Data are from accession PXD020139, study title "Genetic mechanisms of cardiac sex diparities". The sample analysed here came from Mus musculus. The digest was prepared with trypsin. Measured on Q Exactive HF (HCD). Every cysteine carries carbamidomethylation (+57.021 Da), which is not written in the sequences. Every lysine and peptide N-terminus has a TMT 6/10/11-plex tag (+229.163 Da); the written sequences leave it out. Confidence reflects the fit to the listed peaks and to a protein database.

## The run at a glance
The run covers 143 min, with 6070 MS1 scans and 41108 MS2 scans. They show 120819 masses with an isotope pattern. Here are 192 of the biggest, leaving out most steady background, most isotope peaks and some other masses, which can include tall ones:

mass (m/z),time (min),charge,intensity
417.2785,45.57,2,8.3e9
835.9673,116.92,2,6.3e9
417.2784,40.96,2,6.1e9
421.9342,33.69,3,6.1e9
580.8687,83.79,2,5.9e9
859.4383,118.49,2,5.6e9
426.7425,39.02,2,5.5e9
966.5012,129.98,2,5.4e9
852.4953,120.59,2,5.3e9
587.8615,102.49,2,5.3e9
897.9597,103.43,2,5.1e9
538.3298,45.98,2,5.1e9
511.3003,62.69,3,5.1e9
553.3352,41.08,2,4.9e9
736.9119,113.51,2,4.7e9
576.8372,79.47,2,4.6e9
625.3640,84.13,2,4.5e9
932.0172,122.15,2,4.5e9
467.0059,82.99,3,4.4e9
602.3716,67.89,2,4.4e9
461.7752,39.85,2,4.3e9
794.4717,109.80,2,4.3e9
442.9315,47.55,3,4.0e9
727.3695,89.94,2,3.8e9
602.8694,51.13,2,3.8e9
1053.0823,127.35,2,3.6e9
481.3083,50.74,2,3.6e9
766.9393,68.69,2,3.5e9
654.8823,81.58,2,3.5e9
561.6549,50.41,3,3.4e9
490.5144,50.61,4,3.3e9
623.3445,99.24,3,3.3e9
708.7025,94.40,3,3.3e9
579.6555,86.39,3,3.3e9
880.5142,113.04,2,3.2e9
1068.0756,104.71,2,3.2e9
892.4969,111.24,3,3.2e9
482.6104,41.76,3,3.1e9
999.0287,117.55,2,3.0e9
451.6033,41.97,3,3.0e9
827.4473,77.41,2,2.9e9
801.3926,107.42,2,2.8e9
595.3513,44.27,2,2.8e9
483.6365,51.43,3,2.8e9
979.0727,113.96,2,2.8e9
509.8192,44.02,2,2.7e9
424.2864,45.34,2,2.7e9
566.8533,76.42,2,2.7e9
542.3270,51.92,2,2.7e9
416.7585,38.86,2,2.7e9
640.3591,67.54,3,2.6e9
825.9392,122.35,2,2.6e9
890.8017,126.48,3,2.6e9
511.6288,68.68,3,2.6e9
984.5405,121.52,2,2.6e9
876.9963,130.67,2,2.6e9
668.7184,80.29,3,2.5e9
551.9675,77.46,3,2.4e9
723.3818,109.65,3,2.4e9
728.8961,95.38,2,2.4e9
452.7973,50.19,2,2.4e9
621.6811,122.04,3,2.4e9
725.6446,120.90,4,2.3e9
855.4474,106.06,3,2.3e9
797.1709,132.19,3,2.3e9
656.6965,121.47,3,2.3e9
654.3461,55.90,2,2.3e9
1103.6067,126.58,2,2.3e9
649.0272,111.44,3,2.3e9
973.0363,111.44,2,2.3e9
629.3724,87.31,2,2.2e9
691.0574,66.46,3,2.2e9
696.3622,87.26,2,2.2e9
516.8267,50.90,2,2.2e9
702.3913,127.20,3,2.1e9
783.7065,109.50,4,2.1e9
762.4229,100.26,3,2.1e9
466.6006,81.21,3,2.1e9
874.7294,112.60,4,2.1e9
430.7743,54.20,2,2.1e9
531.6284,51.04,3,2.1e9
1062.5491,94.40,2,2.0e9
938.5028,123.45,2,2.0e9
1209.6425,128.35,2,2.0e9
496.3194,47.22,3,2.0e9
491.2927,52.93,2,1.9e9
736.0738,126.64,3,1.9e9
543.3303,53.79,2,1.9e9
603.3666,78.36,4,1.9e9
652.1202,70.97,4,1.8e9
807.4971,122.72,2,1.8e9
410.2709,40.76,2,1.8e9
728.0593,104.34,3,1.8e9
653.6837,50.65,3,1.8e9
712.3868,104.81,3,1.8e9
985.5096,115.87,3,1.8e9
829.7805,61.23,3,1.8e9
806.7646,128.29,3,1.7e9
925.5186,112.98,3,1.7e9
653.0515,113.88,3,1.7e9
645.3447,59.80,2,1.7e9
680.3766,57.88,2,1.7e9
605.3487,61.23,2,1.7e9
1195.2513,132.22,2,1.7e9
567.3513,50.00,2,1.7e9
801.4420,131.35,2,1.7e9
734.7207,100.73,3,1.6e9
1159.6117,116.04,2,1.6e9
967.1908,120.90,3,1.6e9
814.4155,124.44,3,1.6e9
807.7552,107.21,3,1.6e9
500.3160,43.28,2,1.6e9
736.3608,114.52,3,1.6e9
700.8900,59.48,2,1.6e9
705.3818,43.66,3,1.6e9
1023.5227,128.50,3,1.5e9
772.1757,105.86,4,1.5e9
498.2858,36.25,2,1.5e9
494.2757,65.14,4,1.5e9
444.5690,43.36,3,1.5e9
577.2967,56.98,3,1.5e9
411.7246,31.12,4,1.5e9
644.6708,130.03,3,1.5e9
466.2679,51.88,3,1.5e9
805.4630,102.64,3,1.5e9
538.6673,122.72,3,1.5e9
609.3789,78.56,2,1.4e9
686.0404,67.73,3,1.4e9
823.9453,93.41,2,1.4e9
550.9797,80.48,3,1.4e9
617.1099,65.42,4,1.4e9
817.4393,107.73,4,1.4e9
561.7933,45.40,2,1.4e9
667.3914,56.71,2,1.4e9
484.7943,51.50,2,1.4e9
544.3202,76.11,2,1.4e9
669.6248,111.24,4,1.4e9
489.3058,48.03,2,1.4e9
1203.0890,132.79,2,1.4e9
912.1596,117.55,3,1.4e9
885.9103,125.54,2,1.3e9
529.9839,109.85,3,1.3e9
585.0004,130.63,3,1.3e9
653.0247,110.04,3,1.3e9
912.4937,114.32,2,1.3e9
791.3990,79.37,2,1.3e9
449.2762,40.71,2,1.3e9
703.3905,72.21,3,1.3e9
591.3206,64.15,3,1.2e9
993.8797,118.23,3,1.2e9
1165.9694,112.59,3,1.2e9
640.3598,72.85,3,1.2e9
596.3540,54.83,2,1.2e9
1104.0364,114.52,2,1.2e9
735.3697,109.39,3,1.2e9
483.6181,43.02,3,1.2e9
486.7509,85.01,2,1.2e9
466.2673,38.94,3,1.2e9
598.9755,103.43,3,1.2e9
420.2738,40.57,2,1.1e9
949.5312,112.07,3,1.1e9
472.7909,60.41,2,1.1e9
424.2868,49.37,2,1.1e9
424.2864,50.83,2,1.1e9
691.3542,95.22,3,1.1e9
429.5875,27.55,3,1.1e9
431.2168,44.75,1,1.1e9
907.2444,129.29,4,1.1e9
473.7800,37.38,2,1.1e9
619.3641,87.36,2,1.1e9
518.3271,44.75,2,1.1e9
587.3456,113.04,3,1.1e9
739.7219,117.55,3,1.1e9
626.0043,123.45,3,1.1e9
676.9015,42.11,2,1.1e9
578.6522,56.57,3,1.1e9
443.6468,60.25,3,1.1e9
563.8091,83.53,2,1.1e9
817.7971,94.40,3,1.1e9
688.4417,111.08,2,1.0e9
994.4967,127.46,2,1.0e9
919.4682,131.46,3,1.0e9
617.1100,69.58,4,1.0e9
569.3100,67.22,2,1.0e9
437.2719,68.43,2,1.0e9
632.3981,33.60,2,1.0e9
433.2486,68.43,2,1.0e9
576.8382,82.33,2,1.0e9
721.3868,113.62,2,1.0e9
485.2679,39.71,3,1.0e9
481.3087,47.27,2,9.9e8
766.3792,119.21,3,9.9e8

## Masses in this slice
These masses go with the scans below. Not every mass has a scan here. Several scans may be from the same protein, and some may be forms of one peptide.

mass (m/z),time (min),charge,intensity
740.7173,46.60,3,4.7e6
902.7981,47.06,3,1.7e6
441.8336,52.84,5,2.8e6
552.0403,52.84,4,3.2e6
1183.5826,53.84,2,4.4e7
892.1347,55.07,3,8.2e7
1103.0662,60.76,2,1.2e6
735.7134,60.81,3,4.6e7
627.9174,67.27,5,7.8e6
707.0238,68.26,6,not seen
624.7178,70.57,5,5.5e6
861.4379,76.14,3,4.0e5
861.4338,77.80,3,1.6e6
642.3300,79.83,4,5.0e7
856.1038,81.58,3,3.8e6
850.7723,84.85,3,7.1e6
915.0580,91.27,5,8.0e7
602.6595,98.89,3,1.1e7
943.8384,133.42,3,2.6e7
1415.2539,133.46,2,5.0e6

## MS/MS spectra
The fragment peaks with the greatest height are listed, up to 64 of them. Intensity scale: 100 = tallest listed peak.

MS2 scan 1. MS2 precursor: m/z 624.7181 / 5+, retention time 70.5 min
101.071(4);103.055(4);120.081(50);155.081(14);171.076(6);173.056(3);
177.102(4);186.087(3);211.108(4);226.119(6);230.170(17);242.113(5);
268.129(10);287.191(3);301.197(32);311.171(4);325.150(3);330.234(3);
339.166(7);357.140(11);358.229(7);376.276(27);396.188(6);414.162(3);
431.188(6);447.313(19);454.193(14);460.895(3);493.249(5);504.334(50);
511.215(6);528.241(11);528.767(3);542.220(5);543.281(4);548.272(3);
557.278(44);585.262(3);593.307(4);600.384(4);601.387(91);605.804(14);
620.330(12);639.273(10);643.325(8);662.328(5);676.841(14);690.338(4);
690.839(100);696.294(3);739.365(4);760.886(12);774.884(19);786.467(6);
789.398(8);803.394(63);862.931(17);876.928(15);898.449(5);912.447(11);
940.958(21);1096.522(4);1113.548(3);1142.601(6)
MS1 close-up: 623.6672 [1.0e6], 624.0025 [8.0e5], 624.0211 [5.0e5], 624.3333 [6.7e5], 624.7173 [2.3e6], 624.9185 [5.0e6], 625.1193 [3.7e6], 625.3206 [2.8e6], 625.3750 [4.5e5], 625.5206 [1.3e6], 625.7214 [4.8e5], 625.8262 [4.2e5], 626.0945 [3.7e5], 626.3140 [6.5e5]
Possible identities: {"GAP[Oxidation]GDRGEAGPP[Oxidation]GPAGFAGPP[Oxidation]GADGQPGAK": "likely, 70%"}
Protein: Collagen alpha-1(I) chain (Col1a1, P11087), if the peptide is right
Ions assigned: 376.276 y1 | 447.313 y2 | 504.334 y3 | 601.387 y4 | 301.197 y4 2+ | 786.467 y6 | 1142.601 y10 | 620.330 y11 2+ | 287.191 b1 | 358.229 b2 | 643.325 b5 | 493.249 b8 2+ | 528.767 b9 2+ | 1113.548 b10 | 557.278 b10 2+ | 605.804 b11 2+ | 662.328 b12 2+ | 690.839 b13 2+ | 739.365 b14 2+ | 774.884 b15 2+ | 803.394 b16 2+ | 876.928 b17 2+ | 912.447 b18 2+ | 940.958 b19 2+ | 1096.522 b10-NH3 | 548.272 b10-H2O 2+ | 330.234 a2 | 155.081 int GP | 171.076 int P[Oxidation]G | 173.056 int GD | 186.087 int GQ | 211.108 int PP[Oxidation] | 226.119 int QP | 242.113 int AP[Oxidation]G | 268.129 int GPP[Oxidation] | 325.150 int GPP[Oxidation]G | 339.166 int AGPP[Oxidation] | 357.140 int AP[Oxidation]GD | 396.188 int P[Oxidation]GPAG | 414.162 int P[Oxidation]GADG | 454.193 int PP[Oxidation]GAD | 511.215 int PP[Oxidation]GADG | 542.220 int P[Oxidation]GADGQ | 101.071 Q immonium | 120.081 F immonium | 230.170 whole tag

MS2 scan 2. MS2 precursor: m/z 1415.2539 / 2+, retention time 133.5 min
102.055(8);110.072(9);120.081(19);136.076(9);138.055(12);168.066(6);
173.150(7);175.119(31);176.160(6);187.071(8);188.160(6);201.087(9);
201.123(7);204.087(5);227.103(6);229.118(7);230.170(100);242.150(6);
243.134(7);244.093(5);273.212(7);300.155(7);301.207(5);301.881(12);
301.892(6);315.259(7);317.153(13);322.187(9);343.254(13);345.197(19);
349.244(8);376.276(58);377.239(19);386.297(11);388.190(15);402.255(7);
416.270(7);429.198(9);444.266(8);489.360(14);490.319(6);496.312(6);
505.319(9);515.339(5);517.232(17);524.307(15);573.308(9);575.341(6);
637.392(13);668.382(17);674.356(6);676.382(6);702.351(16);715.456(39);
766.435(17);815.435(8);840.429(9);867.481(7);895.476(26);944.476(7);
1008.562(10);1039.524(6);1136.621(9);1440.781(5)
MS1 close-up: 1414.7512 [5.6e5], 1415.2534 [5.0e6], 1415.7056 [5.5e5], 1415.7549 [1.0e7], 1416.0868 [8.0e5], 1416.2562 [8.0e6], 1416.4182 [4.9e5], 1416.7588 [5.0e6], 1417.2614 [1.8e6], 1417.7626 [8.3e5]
Possible identities: {"FFLEEIQLGEELLAQGDYEK": "near certain, 99%"}
Protein: Mitochondrial import receptor subunit TOM20 homolog (Tomm20, Q9DCC8)
Ions assigned: 376.276 y1 | 505.319 y2 | 668.382 y3 | 840.429 y5 | 1039.524 y7 | 377.239 b1 | 524.307 b2 | 637.392 b3 | 766.435 b4 | 895.476 b5 | 1008.562 b6 | 1136.621 b7 | 349.244 a1 | 496.312 a2 | 867.481 a5 | 300.155 int LGE | 429.198 int LGEE | 102.055 E immonium | 120.081 F immonium | 136.076 Y immonium | 230.170 whole tag

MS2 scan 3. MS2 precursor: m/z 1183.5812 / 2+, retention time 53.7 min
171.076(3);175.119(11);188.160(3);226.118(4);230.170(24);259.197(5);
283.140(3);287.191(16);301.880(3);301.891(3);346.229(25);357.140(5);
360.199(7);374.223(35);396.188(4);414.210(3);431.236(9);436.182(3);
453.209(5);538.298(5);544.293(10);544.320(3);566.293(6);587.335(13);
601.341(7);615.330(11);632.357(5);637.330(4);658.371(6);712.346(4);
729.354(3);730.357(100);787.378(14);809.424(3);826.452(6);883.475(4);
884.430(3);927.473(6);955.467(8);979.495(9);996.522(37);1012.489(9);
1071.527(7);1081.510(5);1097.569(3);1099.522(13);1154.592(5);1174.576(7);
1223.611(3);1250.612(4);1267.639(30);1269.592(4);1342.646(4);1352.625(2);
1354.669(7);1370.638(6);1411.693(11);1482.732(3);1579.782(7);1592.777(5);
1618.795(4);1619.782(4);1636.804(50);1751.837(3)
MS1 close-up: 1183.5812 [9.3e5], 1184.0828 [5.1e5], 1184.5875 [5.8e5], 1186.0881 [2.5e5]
Possible identities: {"GSP[Oxidation]GADGPAGSP[Oxidation]GTP[Oxidation]GPQGIAGQR": "likely, 75%"}
Protein: Collagen alpha-1(I) chain (Col1a1, P11087), if the peptide is right
Ions assigned: 175.119 y1 | 360.199 y3 | 431.236 y4 | 544.320 y5 | 601.341 y6 | 826.452 y8 | 883.475 y9 | 996.522 y10 | 1097.569 y11 | 1154.592 y12 | 1267.639 y13 | 1354.669 y14 | 1411.693 y15 | 1482.732 y16 | 1579.782 y17 | 1636.804 y18 | 1751.837 y19 | 287.191 b1 | 374.223 b2 | 544.293 b4 | 615.330 b5 | 730.357 b6 | 787.378 b7 | 884.430 b8 | 955.467 b9 | 1012.489 b10 | 1099.522 b11 | 1269.592 b13 | 1370.638 b14 | 414.210 y4-NH3 | 809.424 y8-NH3 | 979.495 y10-NH3 | 1250.612 y13-NH3 | 1618.795 y18-H2O | 712.346 b6-H2O | 1081.510 b11-H2O | 1352.625 b14-H2O | 259.197 a1 | 346.229 a2 | 587.335 a5 | 927.473 a9 | 1071.527 a11 | 1342.646 a14 | 1174.576 parent-H2O 2+ | 171.076 int P[Oxidation]G | 226.118 int PQ | 283.140 int GPQ | 357.140 int P[Oxidation]GAD | 396.188 int P[Oxidation]GPQ | 453.209 int P[Oxidation]GPQG | 566.293 int P[Oxidation]GPQGI | 230.170 whole tag

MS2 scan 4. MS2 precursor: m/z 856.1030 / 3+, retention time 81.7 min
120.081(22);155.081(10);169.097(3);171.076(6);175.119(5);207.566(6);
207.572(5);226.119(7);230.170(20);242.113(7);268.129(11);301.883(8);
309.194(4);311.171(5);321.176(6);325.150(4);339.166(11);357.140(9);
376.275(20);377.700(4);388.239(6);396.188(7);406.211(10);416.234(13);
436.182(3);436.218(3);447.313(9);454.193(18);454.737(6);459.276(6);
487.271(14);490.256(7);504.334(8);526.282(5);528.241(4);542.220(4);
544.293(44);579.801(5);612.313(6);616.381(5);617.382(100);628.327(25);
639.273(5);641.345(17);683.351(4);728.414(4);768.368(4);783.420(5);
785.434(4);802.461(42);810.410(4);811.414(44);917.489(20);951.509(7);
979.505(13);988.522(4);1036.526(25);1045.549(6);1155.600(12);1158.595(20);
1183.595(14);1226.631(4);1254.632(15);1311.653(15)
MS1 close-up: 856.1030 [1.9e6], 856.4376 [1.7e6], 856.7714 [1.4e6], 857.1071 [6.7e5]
Possible identities: {"GEAGPP[Oxidation]GPAGFAGPP[Oxidation]GADGQP[Oxidation]GAK": "likely, 75%"}
Protein: Collagen alpha-1(I) chain (Col1a1, P11087), if the peptide is right
Ions assigned: 376.275 y1 | 447.313 y2 | 504.334 y3 | 617.382 y4 | 309.194 y4 2+ | 802.461 y6 | 917.489 y7 | 988.522 y8 | 1045.549 y9 | 1158.595 y10 | 579.801 y10 2+ | 628.327 y11 2+ | 416.234 b2 | 487.271 b3 | 544.293 b4 | 641.345 b5 | 811.414 b7 | 979.505 b9 | 1036.526 b10 | 1183.595 b11 | 1254.632 b12 | 1311.653 b13 | 728.414 y5-NH3 | 785.434 y6-NH3 | 683.351 y13-H2O 2+ | 526.282 b4-H2O | 388.239 a2 | 459.276 a3 | 783.420 a7 | 951.509 a9 | 1155.600 a11 | 1226.631 a12 | 155.081 int GP | 169.097 int PA | 171.076 int P[Oxidation]G | 226.119 int AGP | 242.113 int QP[Oxidation] | 268.129 int GPP[Oxidation] | 325.150 int GPP[Oxidation]G | 339.166 int AGPP[Oxidation] | 357.140 int P[Oxidation]GAD | 396.188 int P[Oxidation]GPAG | 436.218 int PP[Oxidation]GPA | 454.193 int PP[Oxidation]GAD | 542.220 int P[Oxidation]GADGQ | 120.081 F immonium | 230.170 whole tag

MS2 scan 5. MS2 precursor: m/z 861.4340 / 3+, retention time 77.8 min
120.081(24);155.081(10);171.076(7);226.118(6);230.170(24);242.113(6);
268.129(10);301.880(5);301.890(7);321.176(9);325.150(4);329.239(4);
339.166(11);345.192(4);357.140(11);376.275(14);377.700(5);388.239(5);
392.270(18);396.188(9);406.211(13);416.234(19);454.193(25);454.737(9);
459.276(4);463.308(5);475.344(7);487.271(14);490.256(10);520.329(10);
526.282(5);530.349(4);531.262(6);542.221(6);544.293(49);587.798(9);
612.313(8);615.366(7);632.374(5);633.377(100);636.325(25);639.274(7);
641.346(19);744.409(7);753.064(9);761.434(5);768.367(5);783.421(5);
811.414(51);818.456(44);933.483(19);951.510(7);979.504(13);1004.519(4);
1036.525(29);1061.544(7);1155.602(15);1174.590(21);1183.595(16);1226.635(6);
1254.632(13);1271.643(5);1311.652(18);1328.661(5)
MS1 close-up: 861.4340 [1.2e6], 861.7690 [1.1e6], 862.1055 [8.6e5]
Possible identities: no peptide assigned

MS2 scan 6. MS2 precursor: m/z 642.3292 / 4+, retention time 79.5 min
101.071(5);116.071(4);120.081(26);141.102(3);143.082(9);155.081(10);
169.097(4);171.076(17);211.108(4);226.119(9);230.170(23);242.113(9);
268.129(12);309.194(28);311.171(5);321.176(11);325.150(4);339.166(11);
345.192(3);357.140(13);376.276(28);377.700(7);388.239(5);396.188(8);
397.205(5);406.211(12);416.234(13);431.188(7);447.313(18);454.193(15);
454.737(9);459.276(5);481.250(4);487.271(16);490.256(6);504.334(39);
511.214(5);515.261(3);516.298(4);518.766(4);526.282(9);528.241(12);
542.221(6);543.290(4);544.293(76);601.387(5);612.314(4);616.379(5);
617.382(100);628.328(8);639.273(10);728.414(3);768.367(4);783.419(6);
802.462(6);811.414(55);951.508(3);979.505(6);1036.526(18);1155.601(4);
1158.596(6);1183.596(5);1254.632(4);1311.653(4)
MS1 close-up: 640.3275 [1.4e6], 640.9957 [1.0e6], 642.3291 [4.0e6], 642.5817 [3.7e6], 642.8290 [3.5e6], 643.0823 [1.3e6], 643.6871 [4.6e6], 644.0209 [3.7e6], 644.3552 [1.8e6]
Possible identities: {"GEAGPP[Oxidation]GPAGFAGPP[Oxidation]GADGQP[Oxidation]GAK": "likely, 75%"}
Protein: Collagen alpha-1(I) chain (Col1a1, P11087), if the peptide is right
Ions assigned: 376.276 y1 | 447.313 y2 | 504.334 y3 | 617.382 y4 | 309.194 y4 2+ | 802.462 y6 | 1158.596 y10 | 628.328 y11 2+ | 416.234 b2 | 487.271 b3 | 544.293 b4 | 811.414 b7 | 979.505 b9 | 1036.526 b10 | 1183.596 b11 | 1254.632 b12 | 1311.653 b13 | 728.414 y5-NH3 | 526.282 b4-H2O | 388.239 a2 | 459.276 a3 | 516.298 a4 | 783.419 a7 | 951.508 a9 | 1155.601 a11 | 141.102 int PA-CO | 143.082 int P[Oxidation]G-CO | 155.081 int GP | 169.097 int PA | 171.076 int P[Oxidation]G | 211.108 int PP[Oxidation] | 226.119 int AGP | 242.113 int QP[Oxidation] | 268.129 int GPP[Oxidation] | 325.150 int GPP[Oxidation]G | 339.166 int AGPP[Oxidation] | 357.140 int P[Oxidation]GAD | 396.188 int P[Oxidation]GPAG | 454.193 int PP[Oxidation]GAD | 511.214 int PP[Oxidation]GADG | 542.221 int P[Oxidation]GADGQ | 101.071 Q immonium | 120.081 F immonium | 230.170 whole tag

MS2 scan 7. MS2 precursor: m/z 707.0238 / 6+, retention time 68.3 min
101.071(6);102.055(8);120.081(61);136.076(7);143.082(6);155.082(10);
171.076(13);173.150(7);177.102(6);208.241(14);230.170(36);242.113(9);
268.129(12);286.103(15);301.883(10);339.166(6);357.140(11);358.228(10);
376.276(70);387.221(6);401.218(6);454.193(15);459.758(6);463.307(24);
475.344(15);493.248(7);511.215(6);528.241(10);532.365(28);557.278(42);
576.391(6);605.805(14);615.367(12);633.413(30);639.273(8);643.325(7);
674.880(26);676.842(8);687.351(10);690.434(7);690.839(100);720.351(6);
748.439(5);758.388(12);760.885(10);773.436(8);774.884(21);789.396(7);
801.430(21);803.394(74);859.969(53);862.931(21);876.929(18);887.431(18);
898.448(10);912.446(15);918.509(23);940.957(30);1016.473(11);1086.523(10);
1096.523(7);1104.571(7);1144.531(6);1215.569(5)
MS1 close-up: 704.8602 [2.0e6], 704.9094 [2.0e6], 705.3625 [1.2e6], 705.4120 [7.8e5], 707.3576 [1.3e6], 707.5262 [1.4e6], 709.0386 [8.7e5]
Possible identities: {"GAP[Oxidation]GDRGEAGPP[Oxidation]GPAGFAGP[Oxidation]P[Oxidation]GADGQP[Oxidation]GAKGEP[Oxidation]GDTGVK": "toss-up, 40%"}
Protein: Collagen alpha-1(I) chain (Col1a1, P11087), if the peptide is right
Ions assigned: 376.276 y1 | 475.344 y2 | 532.365 y3 | 633.413 y4 | 748.439 y5 | 918.509 y7 | 459.758 y7 2+ | 1104.571 y9 | 358.228 b2 | 643.325 b5 | 493.248 b8 2+ | 557.278 b10 2+ | 605.805 b11 2+ | 690.839 b13 2+ | 774.884 b15 2+ | 803.394 b16 2+ | 876.929 b17 2+ | 912.446 b18 2+ | 940.957 b19 2+ | 1096.523 b10-NH3 | 143.082 int P[Oxidation]G-CO | 155.082 int GP | 171.076 int P[Oxidation]G | 242.113 int QP[Oxidation] | 268.129 int GPP[Oxidation] | 286.103 int P[Oxidation]GD | 339.166 int AGPP[Oxidation] | 357.140 int AP[Oxidation]GD | 615.367 int AKGE | 101.071 Q immonium | 102.055 E immonium | 120.081 F immonium | 230.170 whole tag

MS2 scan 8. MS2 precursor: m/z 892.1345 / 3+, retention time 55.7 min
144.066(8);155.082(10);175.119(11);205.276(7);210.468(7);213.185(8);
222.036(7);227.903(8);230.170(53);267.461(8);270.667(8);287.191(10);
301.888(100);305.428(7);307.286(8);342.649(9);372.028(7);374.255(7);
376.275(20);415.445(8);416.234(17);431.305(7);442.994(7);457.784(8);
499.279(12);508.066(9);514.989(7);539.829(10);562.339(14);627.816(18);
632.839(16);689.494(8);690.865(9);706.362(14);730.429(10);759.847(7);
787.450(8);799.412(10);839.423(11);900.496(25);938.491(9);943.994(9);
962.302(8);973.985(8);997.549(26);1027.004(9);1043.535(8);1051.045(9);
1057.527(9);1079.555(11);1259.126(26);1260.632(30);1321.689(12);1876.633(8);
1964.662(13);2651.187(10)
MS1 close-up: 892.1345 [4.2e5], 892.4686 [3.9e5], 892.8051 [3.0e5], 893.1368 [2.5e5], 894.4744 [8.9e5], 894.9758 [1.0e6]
Possible identities: {"GETGPAGRP[Oxidation]GEVGPP[Oxidation]GPP[Oxidation]GPAGEK": "likely, 70%"}
Protein: Collagen alpha-1(I) chain (Col1a1, P11087), if the peptide is right
Ions assigned: 376.275 y1 | 562.339 y3 | 730.429 y5 | 787.450 y6 | 900.496 y7 | 997.549 y8 | 499.279 y8 2+ | 632.839 y11 2+ | 1321.689 y12 | 938.491 y17 2+ | 1051.045 y20 2+ | 1079.555 y21 2+ | 287.191 b1 | 416.234 b2 | 799.412 b7 | 627.816 b11 2+ | 839.423 b16 2+ | 230.170 whole tag

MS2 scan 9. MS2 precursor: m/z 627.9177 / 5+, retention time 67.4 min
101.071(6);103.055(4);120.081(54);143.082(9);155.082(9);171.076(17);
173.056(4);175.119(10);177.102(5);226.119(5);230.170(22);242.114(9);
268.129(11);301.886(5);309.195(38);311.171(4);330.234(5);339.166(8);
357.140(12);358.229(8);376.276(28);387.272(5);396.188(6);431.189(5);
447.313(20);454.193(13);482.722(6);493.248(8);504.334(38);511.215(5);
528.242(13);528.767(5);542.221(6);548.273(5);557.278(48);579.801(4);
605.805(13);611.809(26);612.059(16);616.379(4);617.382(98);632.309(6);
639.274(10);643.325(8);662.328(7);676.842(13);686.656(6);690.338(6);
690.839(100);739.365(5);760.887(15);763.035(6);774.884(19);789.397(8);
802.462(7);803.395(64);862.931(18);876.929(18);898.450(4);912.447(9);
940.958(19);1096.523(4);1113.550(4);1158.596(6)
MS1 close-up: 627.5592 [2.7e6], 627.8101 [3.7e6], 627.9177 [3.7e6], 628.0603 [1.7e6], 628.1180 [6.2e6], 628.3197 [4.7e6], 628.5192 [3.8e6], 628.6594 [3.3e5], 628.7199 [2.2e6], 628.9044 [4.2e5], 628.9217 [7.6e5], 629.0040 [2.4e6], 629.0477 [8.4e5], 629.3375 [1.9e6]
Possible identities: {"GAP[Oxidation]GDRGEAGPP[Oxidation]GPAGFAGPP[Oxidation]GADGQP[Oxidation]GAK": "likely, 70%"}
Protein: Collagen alpha-1(I) chain (Col1a1, P11087), if the peptide is right
Ions assigned: 376.276 y1 | 447.313 y2 | 504.334 y3 | 617.382 y4 | 309.195 y4 2+ | 802.462 y6 | 1158.596 y10 | 579.801 y10 2+ | 358.229 b2 | 643.325 b5 | 493.248 b8 2+ | 528.767 b9 2+ | 1113.550 b10 | 557.278 b10 2+ | 605.805 b11 2+ | 662.328 b12 2+ | 690.839 b13 2+ | 739.365 b14 2+ | 774.884 b15 2+ | 803.395 b16 2+ | 876.929 b17 2+ | 912.447 b18 2+ | 940.958 b19 2+ | 898.450 y18-NH3 2+ | 1096.523 b10-NH3 | 548.273 b10-H2O 2+ | 330.234 a2 | 143.082 int P[Oxidation]G-CO | 155.082 int GP | 171.076 int P[Oxidation]G | 173.056 int GD | 226.119 int AGP | 242.114 int QP[Oxidation] | 268.129 int GPP[Oxidation] | 339.166 int AGPP[Oxidation] | 357.140 int AP[Oxidation]GD | 396.188 int P[Oxidation]GPAG | 454.193 int PP[Oxidation]GAD | 511.215 int PP[Oxidation]GADG | 542.221 int P[Oxidation]GADGQ | 101.071 Q immonium | 120.081 F immonium | 230.170 whole tag

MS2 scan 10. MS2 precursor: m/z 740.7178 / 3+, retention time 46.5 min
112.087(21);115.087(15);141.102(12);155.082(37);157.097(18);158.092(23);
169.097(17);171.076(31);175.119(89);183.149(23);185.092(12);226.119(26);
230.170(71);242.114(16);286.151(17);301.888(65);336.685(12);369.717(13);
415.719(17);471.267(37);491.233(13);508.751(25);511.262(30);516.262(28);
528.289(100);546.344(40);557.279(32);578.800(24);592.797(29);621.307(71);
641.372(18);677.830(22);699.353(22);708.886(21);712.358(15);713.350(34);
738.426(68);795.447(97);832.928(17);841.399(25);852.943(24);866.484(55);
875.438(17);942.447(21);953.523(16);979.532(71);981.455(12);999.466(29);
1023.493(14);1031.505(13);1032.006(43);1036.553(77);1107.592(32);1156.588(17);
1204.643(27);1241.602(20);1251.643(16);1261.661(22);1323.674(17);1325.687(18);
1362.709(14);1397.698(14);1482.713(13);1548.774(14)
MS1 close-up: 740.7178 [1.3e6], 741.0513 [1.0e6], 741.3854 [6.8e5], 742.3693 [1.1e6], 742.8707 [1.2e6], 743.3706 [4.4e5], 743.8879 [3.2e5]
Possible identities: {"NGDRGETGPAGP[Oxidation]AGPIGPAGAR": "very likely, 90%"}
Protein: Collagen alpha-1(I) chain (Col1a1, P11087)
Ions assigned: 175.119 y1 | 471.267 y5 | 528.289 y6 | 641.372 y7 | 738.426 y8 | 369.717 y8 2+ | 795.447 y9 | 866.484 y10 | 979.532 y11 | 1036.553 y12 | 1107.592 y13 | 1204.643 y14 | 1261.661 y15 | 1362.709 y16 | 1548.774 y18 | 852.943 y19 2+ | 516.262 b3 | 336.685 b4 2+ | 508.751 b8 2+ | 557.279 b9 2+ | 592.797 b10 2+ | 1241.602 b11 | 621.307 b11 2+ | 677.830 b12 2+ | 713.350 b13 2+ | 1482.713 b14 | 875.438 b17 2+ | 158.092 y1-NH3 | 286.151 y3-NH3 | 511.262 y6-NH3 | 712.358 b5-NH3 | 841.399 b6-NH3 | 942.447 b7-NH3 | 999.466 b8-NH3 | 141.102 int PA-CO | 155.082 int GP | 157.097 int P[Oxidation]A-CO | 169.097 int PA | 171.076 int GP[Oxidation] | 185.092 int P[Oxidation]A | 226.119 int GPA | 242.114 int AGP[Oxidation] | 112.087 R-NH3 immonium | 230.170 whole tag

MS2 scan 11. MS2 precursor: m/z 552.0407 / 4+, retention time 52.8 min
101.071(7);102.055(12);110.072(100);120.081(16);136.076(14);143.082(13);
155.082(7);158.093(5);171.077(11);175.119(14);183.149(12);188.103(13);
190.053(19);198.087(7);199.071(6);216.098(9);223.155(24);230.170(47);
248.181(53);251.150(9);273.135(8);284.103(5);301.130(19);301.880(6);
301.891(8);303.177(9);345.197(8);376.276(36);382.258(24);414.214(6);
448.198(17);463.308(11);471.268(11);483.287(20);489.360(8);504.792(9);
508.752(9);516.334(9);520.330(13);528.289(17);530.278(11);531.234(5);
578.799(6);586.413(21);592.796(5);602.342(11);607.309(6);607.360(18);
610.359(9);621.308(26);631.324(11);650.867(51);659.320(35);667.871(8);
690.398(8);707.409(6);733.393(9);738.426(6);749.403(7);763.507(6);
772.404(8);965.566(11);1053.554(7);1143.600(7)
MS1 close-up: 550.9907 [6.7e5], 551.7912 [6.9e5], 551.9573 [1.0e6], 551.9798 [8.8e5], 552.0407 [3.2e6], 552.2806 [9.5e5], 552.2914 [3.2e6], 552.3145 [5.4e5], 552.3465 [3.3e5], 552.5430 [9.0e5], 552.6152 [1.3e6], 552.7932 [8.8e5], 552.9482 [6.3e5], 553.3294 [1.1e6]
Possible identities: {"NGDRGETGPAGPAGPIGPAGAR picked at isotope +1": "very likely, 90%"}
Protein: Collagen alpha-1(I) chain (Col1a1, P11087)
Ions assigned: 175.119 y1 | 303.177 y3 | 471.268 y5 | 528.289 y6 | 738.426 y8 | 508.752 b8 2+ | 592.796 b10 2+ | 621.308 b11 2+ | 158.093 y1-NH3 | 102.055 E immonium | 230.170 whole tag

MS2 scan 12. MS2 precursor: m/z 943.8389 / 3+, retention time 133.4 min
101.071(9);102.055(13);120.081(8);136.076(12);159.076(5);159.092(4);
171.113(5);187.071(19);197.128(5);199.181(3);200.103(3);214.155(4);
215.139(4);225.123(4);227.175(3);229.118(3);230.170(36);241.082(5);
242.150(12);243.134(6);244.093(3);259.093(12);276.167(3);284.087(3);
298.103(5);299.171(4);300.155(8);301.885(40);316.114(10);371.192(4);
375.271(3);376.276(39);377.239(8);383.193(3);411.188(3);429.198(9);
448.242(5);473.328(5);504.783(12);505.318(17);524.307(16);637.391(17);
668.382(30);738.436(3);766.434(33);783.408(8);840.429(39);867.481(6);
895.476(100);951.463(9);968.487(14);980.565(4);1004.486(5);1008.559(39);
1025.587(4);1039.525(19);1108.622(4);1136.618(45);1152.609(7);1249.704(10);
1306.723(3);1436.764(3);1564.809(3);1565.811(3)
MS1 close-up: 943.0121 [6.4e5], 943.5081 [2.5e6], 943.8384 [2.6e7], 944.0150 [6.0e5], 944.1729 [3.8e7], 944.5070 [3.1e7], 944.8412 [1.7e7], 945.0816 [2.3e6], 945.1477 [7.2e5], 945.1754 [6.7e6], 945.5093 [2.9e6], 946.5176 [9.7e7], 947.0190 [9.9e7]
The same neutral mass as scan 2, in a different charge state and at about the same time. Recurring here: that scan's b5, b6, b7, y1, y2, y3, y5 and y7.
Possible identities: {"FFLEEIQLGEELLAQGDYEK": "near certain, 99%"}
Protein: Mitochondrial import receptor subunit TOM20 homolog (Tomm20, Q9DCC8)
Ions assigned: 376.276 y1 | 505.318 y2 | 668.382 y3 | 783.408 y4 | 840.429 y5 | 968.487 y6 | 1039.525 y7 | 1152.609 y8 | 377.239 b1 | 524.307 b2 | 637.391 b3 | 766.434 b4 | 895.476 b5 | 1008.559 b6 | 1136.618 b7 | 1249.704 b8 | 1306.723 b9 | 1564.809 b11 | 951.463 y6-NH3 | 738.436 a4 | 867.481 a5 | 980.565 a6 | 1108.622 a7 | 159.076 int GE-CO | 171.113 int LG | 187.071 int GE | 199.181 int LL-CO | 200.103 int AQ | 214.155 int IQ-CO | 215.139 int LE-CO | 225.123 int LE-H2O | 227.175 int LL | 241.082 int EE-H2O | 242.150 int IQ | 243.134 int LE | 259.093 int EE | 298.103 int GEE-H2O | 299.171 int QLG | 300.155 int LGE | 316.114 int GEE | 371.192 int EIQ | 429.198 int LGEE | 101.071 Q immonium | 102.055 E immonium | 120.081 F immonium | 136.076 Y immonium | 230.170 whole tag | 1565.811 b11 isotope

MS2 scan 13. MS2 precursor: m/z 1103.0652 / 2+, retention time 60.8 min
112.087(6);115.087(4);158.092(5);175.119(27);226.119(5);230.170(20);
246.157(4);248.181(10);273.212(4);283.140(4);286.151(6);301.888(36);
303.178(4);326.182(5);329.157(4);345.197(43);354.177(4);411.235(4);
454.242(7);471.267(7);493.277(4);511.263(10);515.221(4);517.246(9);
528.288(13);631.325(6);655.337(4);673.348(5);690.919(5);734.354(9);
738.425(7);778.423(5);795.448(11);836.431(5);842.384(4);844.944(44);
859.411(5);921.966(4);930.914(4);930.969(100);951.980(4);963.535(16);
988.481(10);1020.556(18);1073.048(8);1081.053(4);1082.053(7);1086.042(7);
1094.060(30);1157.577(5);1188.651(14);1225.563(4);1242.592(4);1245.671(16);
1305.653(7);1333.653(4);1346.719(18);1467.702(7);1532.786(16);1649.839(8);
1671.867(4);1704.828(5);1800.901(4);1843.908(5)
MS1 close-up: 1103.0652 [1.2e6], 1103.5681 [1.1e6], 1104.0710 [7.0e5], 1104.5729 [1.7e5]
Compared with scan 10, the neutral mass is about 15.02 Da lighter. Shared peaks include scan 10's y1, y5, y6, y8 and y9. Shifted by that mass: that scan's b14 to 1467.702.
Possible identities: {"N[Deamidated]GDRGETGPAGPAGPIGPAGAR": "near certain, 99%"}
Protein: Collagen alpha-1(I) chain (Col1a1, P11087)
Ions assigned: 175.119 y1 | 246.157 y2 | 303.178 y3 | 471.267 y5 | 528.288 y6 | 738.425 y8 | 795.448 y9 | 963.535 y11 | 1020.556 y12 | 1188.651 y14 | 1245.671 y15 | 1346.719 y16 | 1532.786 y18 | 844.944 y19 2+ | 930.969 y21 2+ | 345.197 b1 | 517.246 b3 | 673.348 b4 | 859.411 b6 | 1242.592 b11 | 1467.702 b14 | 734.354 b14 2+ | 951.980 b19 2+ | 158.092 y1-NH3 | 286.151 y3-NH3 | 454.242 y5-NH3 | 511.263 y6-NH3 | 778.423 y9-NH3 | 1671.867 y19-NH3 | 836.431 y19-NH3 2+ | 1843.908 y21-NH3 | 921.966 y21-H2O 2+ | 655.337 b4-H2O | 842.384 b6-NH3 | 1225.563 b11-NH3 | 1094.060 parent-H2O 2+ | 226.119 int GPA | 283.140 int GPAG | 329.157 int GDR | 493.277 int PAGPIG | 112.087 R-NH3 immonium | 230.170 whole tag

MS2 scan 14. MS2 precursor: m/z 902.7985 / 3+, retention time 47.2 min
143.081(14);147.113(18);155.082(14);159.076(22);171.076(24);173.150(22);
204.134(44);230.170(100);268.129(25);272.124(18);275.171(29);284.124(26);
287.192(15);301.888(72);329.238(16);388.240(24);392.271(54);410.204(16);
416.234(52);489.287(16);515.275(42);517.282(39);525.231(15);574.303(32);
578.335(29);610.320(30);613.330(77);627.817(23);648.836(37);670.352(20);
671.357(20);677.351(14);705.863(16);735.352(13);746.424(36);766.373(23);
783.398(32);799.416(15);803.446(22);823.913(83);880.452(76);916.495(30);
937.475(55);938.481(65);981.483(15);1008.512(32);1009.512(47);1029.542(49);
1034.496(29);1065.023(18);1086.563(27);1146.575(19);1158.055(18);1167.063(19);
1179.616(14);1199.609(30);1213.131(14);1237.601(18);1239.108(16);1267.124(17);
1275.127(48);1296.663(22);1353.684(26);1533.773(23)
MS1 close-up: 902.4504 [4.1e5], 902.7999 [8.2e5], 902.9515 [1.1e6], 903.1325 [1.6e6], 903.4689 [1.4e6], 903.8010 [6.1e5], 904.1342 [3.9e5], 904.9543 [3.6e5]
Possible identities: unidentified

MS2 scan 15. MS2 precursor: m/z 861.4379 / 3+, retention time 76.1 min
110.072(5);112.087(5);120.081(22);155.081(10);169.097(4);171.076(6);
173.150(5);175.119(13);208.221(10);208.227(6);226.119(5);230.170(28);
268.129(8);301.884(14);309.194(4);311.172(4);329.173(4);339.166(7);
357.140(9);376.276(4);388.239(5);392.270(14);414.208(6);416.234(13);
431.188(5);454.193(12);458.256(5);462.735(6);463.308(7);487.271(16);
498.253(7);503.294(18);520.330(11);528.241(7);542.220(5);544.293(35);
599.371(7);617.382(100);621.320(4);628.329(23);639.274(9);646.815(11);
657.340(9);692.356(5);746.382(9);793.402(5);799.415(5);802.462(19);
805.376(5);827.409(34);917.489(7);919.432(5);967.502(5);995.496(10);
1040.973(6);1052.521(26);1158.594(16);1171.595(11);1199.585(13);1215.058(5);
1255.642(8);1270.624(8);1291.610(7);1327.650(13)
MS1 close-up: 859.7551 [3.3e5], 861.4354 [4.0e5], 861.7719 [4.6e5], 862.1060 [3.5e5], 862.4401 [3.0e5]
Possible identities: unidentified

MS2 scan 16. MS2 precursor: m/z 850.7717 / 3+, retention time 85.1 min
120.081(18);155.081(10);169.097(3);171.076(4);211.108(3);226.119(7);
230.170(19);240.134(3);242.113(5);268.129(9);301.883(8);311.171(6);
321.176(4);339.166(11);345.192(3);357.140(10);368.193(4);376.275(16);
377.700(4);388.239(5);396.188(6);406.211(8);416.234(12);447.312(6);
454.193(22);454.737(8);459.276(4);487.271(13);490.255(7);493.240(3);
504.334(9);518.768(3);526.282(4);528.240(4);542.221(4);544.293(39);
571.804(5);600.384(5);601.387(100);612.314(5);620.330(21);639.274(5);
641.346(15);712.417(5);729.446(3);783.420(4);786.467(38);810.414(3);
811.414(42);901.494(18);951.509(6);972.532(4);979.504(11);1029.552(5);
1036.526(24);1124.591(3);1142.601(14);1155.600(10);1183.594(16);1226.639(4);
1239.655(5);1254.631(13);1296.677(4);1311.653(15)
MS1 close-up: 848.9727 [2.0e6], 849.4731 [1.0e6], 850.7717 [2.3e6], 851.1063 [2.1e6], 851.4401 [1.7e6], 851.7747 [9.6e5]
Possible identities: {"GEAGPP[Oxidation]GPAGFAGPP[Oxidation]GADGQPGAK": "likely, 75%"}
Protein: Collagen alpha-1(I) chain (Col1a1, P11087), if the peptide is right
Ions assigned: 376.275 y1 | 447.312 y2 | 504.334 y3 | 601.387 y4 | 729.446 y5 | 786.467 y6 | 901.494 y7 | 972.532 y8 | 1029.552 y9 | 1142.601 y10 | 571.804 y10 2+ | 1239.655 y11 | 620.330 y11 2+ | 1296.677 y12 | 416.234 b2 | 487.271 b3 | 544.293 b4 | 641.346 b5 | 811.414 b7 | 979.504 b9 | 1036.526 b10 | 1183.594 b11 | 1254.631 b12 | 1311.653 b13 | 712.417 y5-NH3 | 1124.591 y10-H2O | 526.282 b4-H2O | 388.239 a2 | 459.276 a3 | 783.420 a7 | 951.509 a9 | 1155.600 a11 | 1226.639 a12 | 155.081 int GP | 169.097 int PA | 171.076 int P[Oxidation]G | 211.108 int PP[Oxidation] | 226.119 int QP | 242.113 int P[Oxidation]GA | 268.129 int GPP[Oxidation] | 339.166 int AGPP[Oxidation] | 357.140 int P[Oxidation]GAD | 396.188 int P[Oxidation]GPAG | 454.193 int PP[Oxidation]GAD | 493.240 int PP[Oxidation]GPAG | 542.221 int P[Oxidation]GADGQ | 120.081 F immonium | 230.170 whole tag

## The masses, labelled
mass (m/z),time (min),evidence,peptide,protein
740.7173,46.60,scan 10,NGDRGETGPAGP[Oxidation]AGPIGPAGAR,Col1a1
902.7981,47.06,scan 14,unlabelled,-
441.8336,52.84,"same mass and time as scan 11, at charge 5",NGDRGETGPAGPAGPIGPAGAR picked at isotope +1,Col1a1
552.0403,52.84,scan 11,NGDRGETGPAGPAGPIGPAGAR picked at isotope +1,Col1a1
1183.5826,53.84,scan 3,GSP[Oxidation]GADGPAGSP[Oxidation]GTP[Oxidation]GPQGIAGQR (uncertain),"Col1a1, if the peptide is right"
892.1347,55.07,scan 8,GETGPAGRP[Oxidation]GEVGPP[Oxidation]GPP[Oxidation]GPAGEK (uncertain),"Col1a1, if the peptide is right"
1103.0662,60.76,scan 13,N[Deamidated]GDRGETGPAGPAGPIGPAGAR,Col1a1
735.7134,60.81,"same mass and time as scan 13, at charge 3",N[Deamidated]GDRGETGPAGPAGPIGPAGAR,Col1a1
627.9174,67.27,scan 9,GAP[Oxidation]GDRGEAGPP[Oxidation]GPAGFAGPP[Oxidation]GADGQP[Oxidation]GAK (uncertain),"Col1a1, if the peptide is right"
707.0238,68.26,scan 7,GAP[Oxidation]GDRGEAGPP[Oxidation]GPAGFAGP[Oxidation]P[Oxidation]GADGQP[Oxidation]GAKGEP[Oxidation]GDTGVK (only a guess),"Col1a1, if the peptide is right"
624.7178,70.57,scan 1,GAP[Oxidation]GDRGEAGPP[Oxidation]GPAGFAGPP[Oxidation]GADGQPGAK (uncertain),"Col1a1, if the peptide is right"
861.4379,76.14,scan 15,unlabelled,-
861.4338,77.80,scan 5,unlabelled,-
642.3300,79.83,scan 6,GEAGPP[Oxidation]GPAGFAGPP[Oxidation]GADGQP[Oxidation]GAK (uncertain),"Col1a1, if the peptide is right"
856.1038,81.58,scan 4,GEAGPP[Oxidation]GPAGFAGPP[Oxidation]GADGQP[Oxidation]GAK (uncertain),"Col1a1, if the peptide is right"
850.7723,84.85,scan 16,GEAGPP[Oxidation]GPAGFAGPP[Oxidation]GADGQPGAK (uncertain),"Col1a1, if the peptide is right"
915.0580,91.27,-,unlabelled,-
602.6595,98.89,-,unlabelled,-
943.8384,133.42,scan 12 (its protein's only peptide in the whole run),FFLEEIQLGEELLAQGDYEK,Tomm20 (rests on one peptide)
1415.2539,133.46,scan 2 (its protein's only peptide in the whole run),FFLEEIQLGEELLAQGDYEK,Tomm20 (rests on one peptide)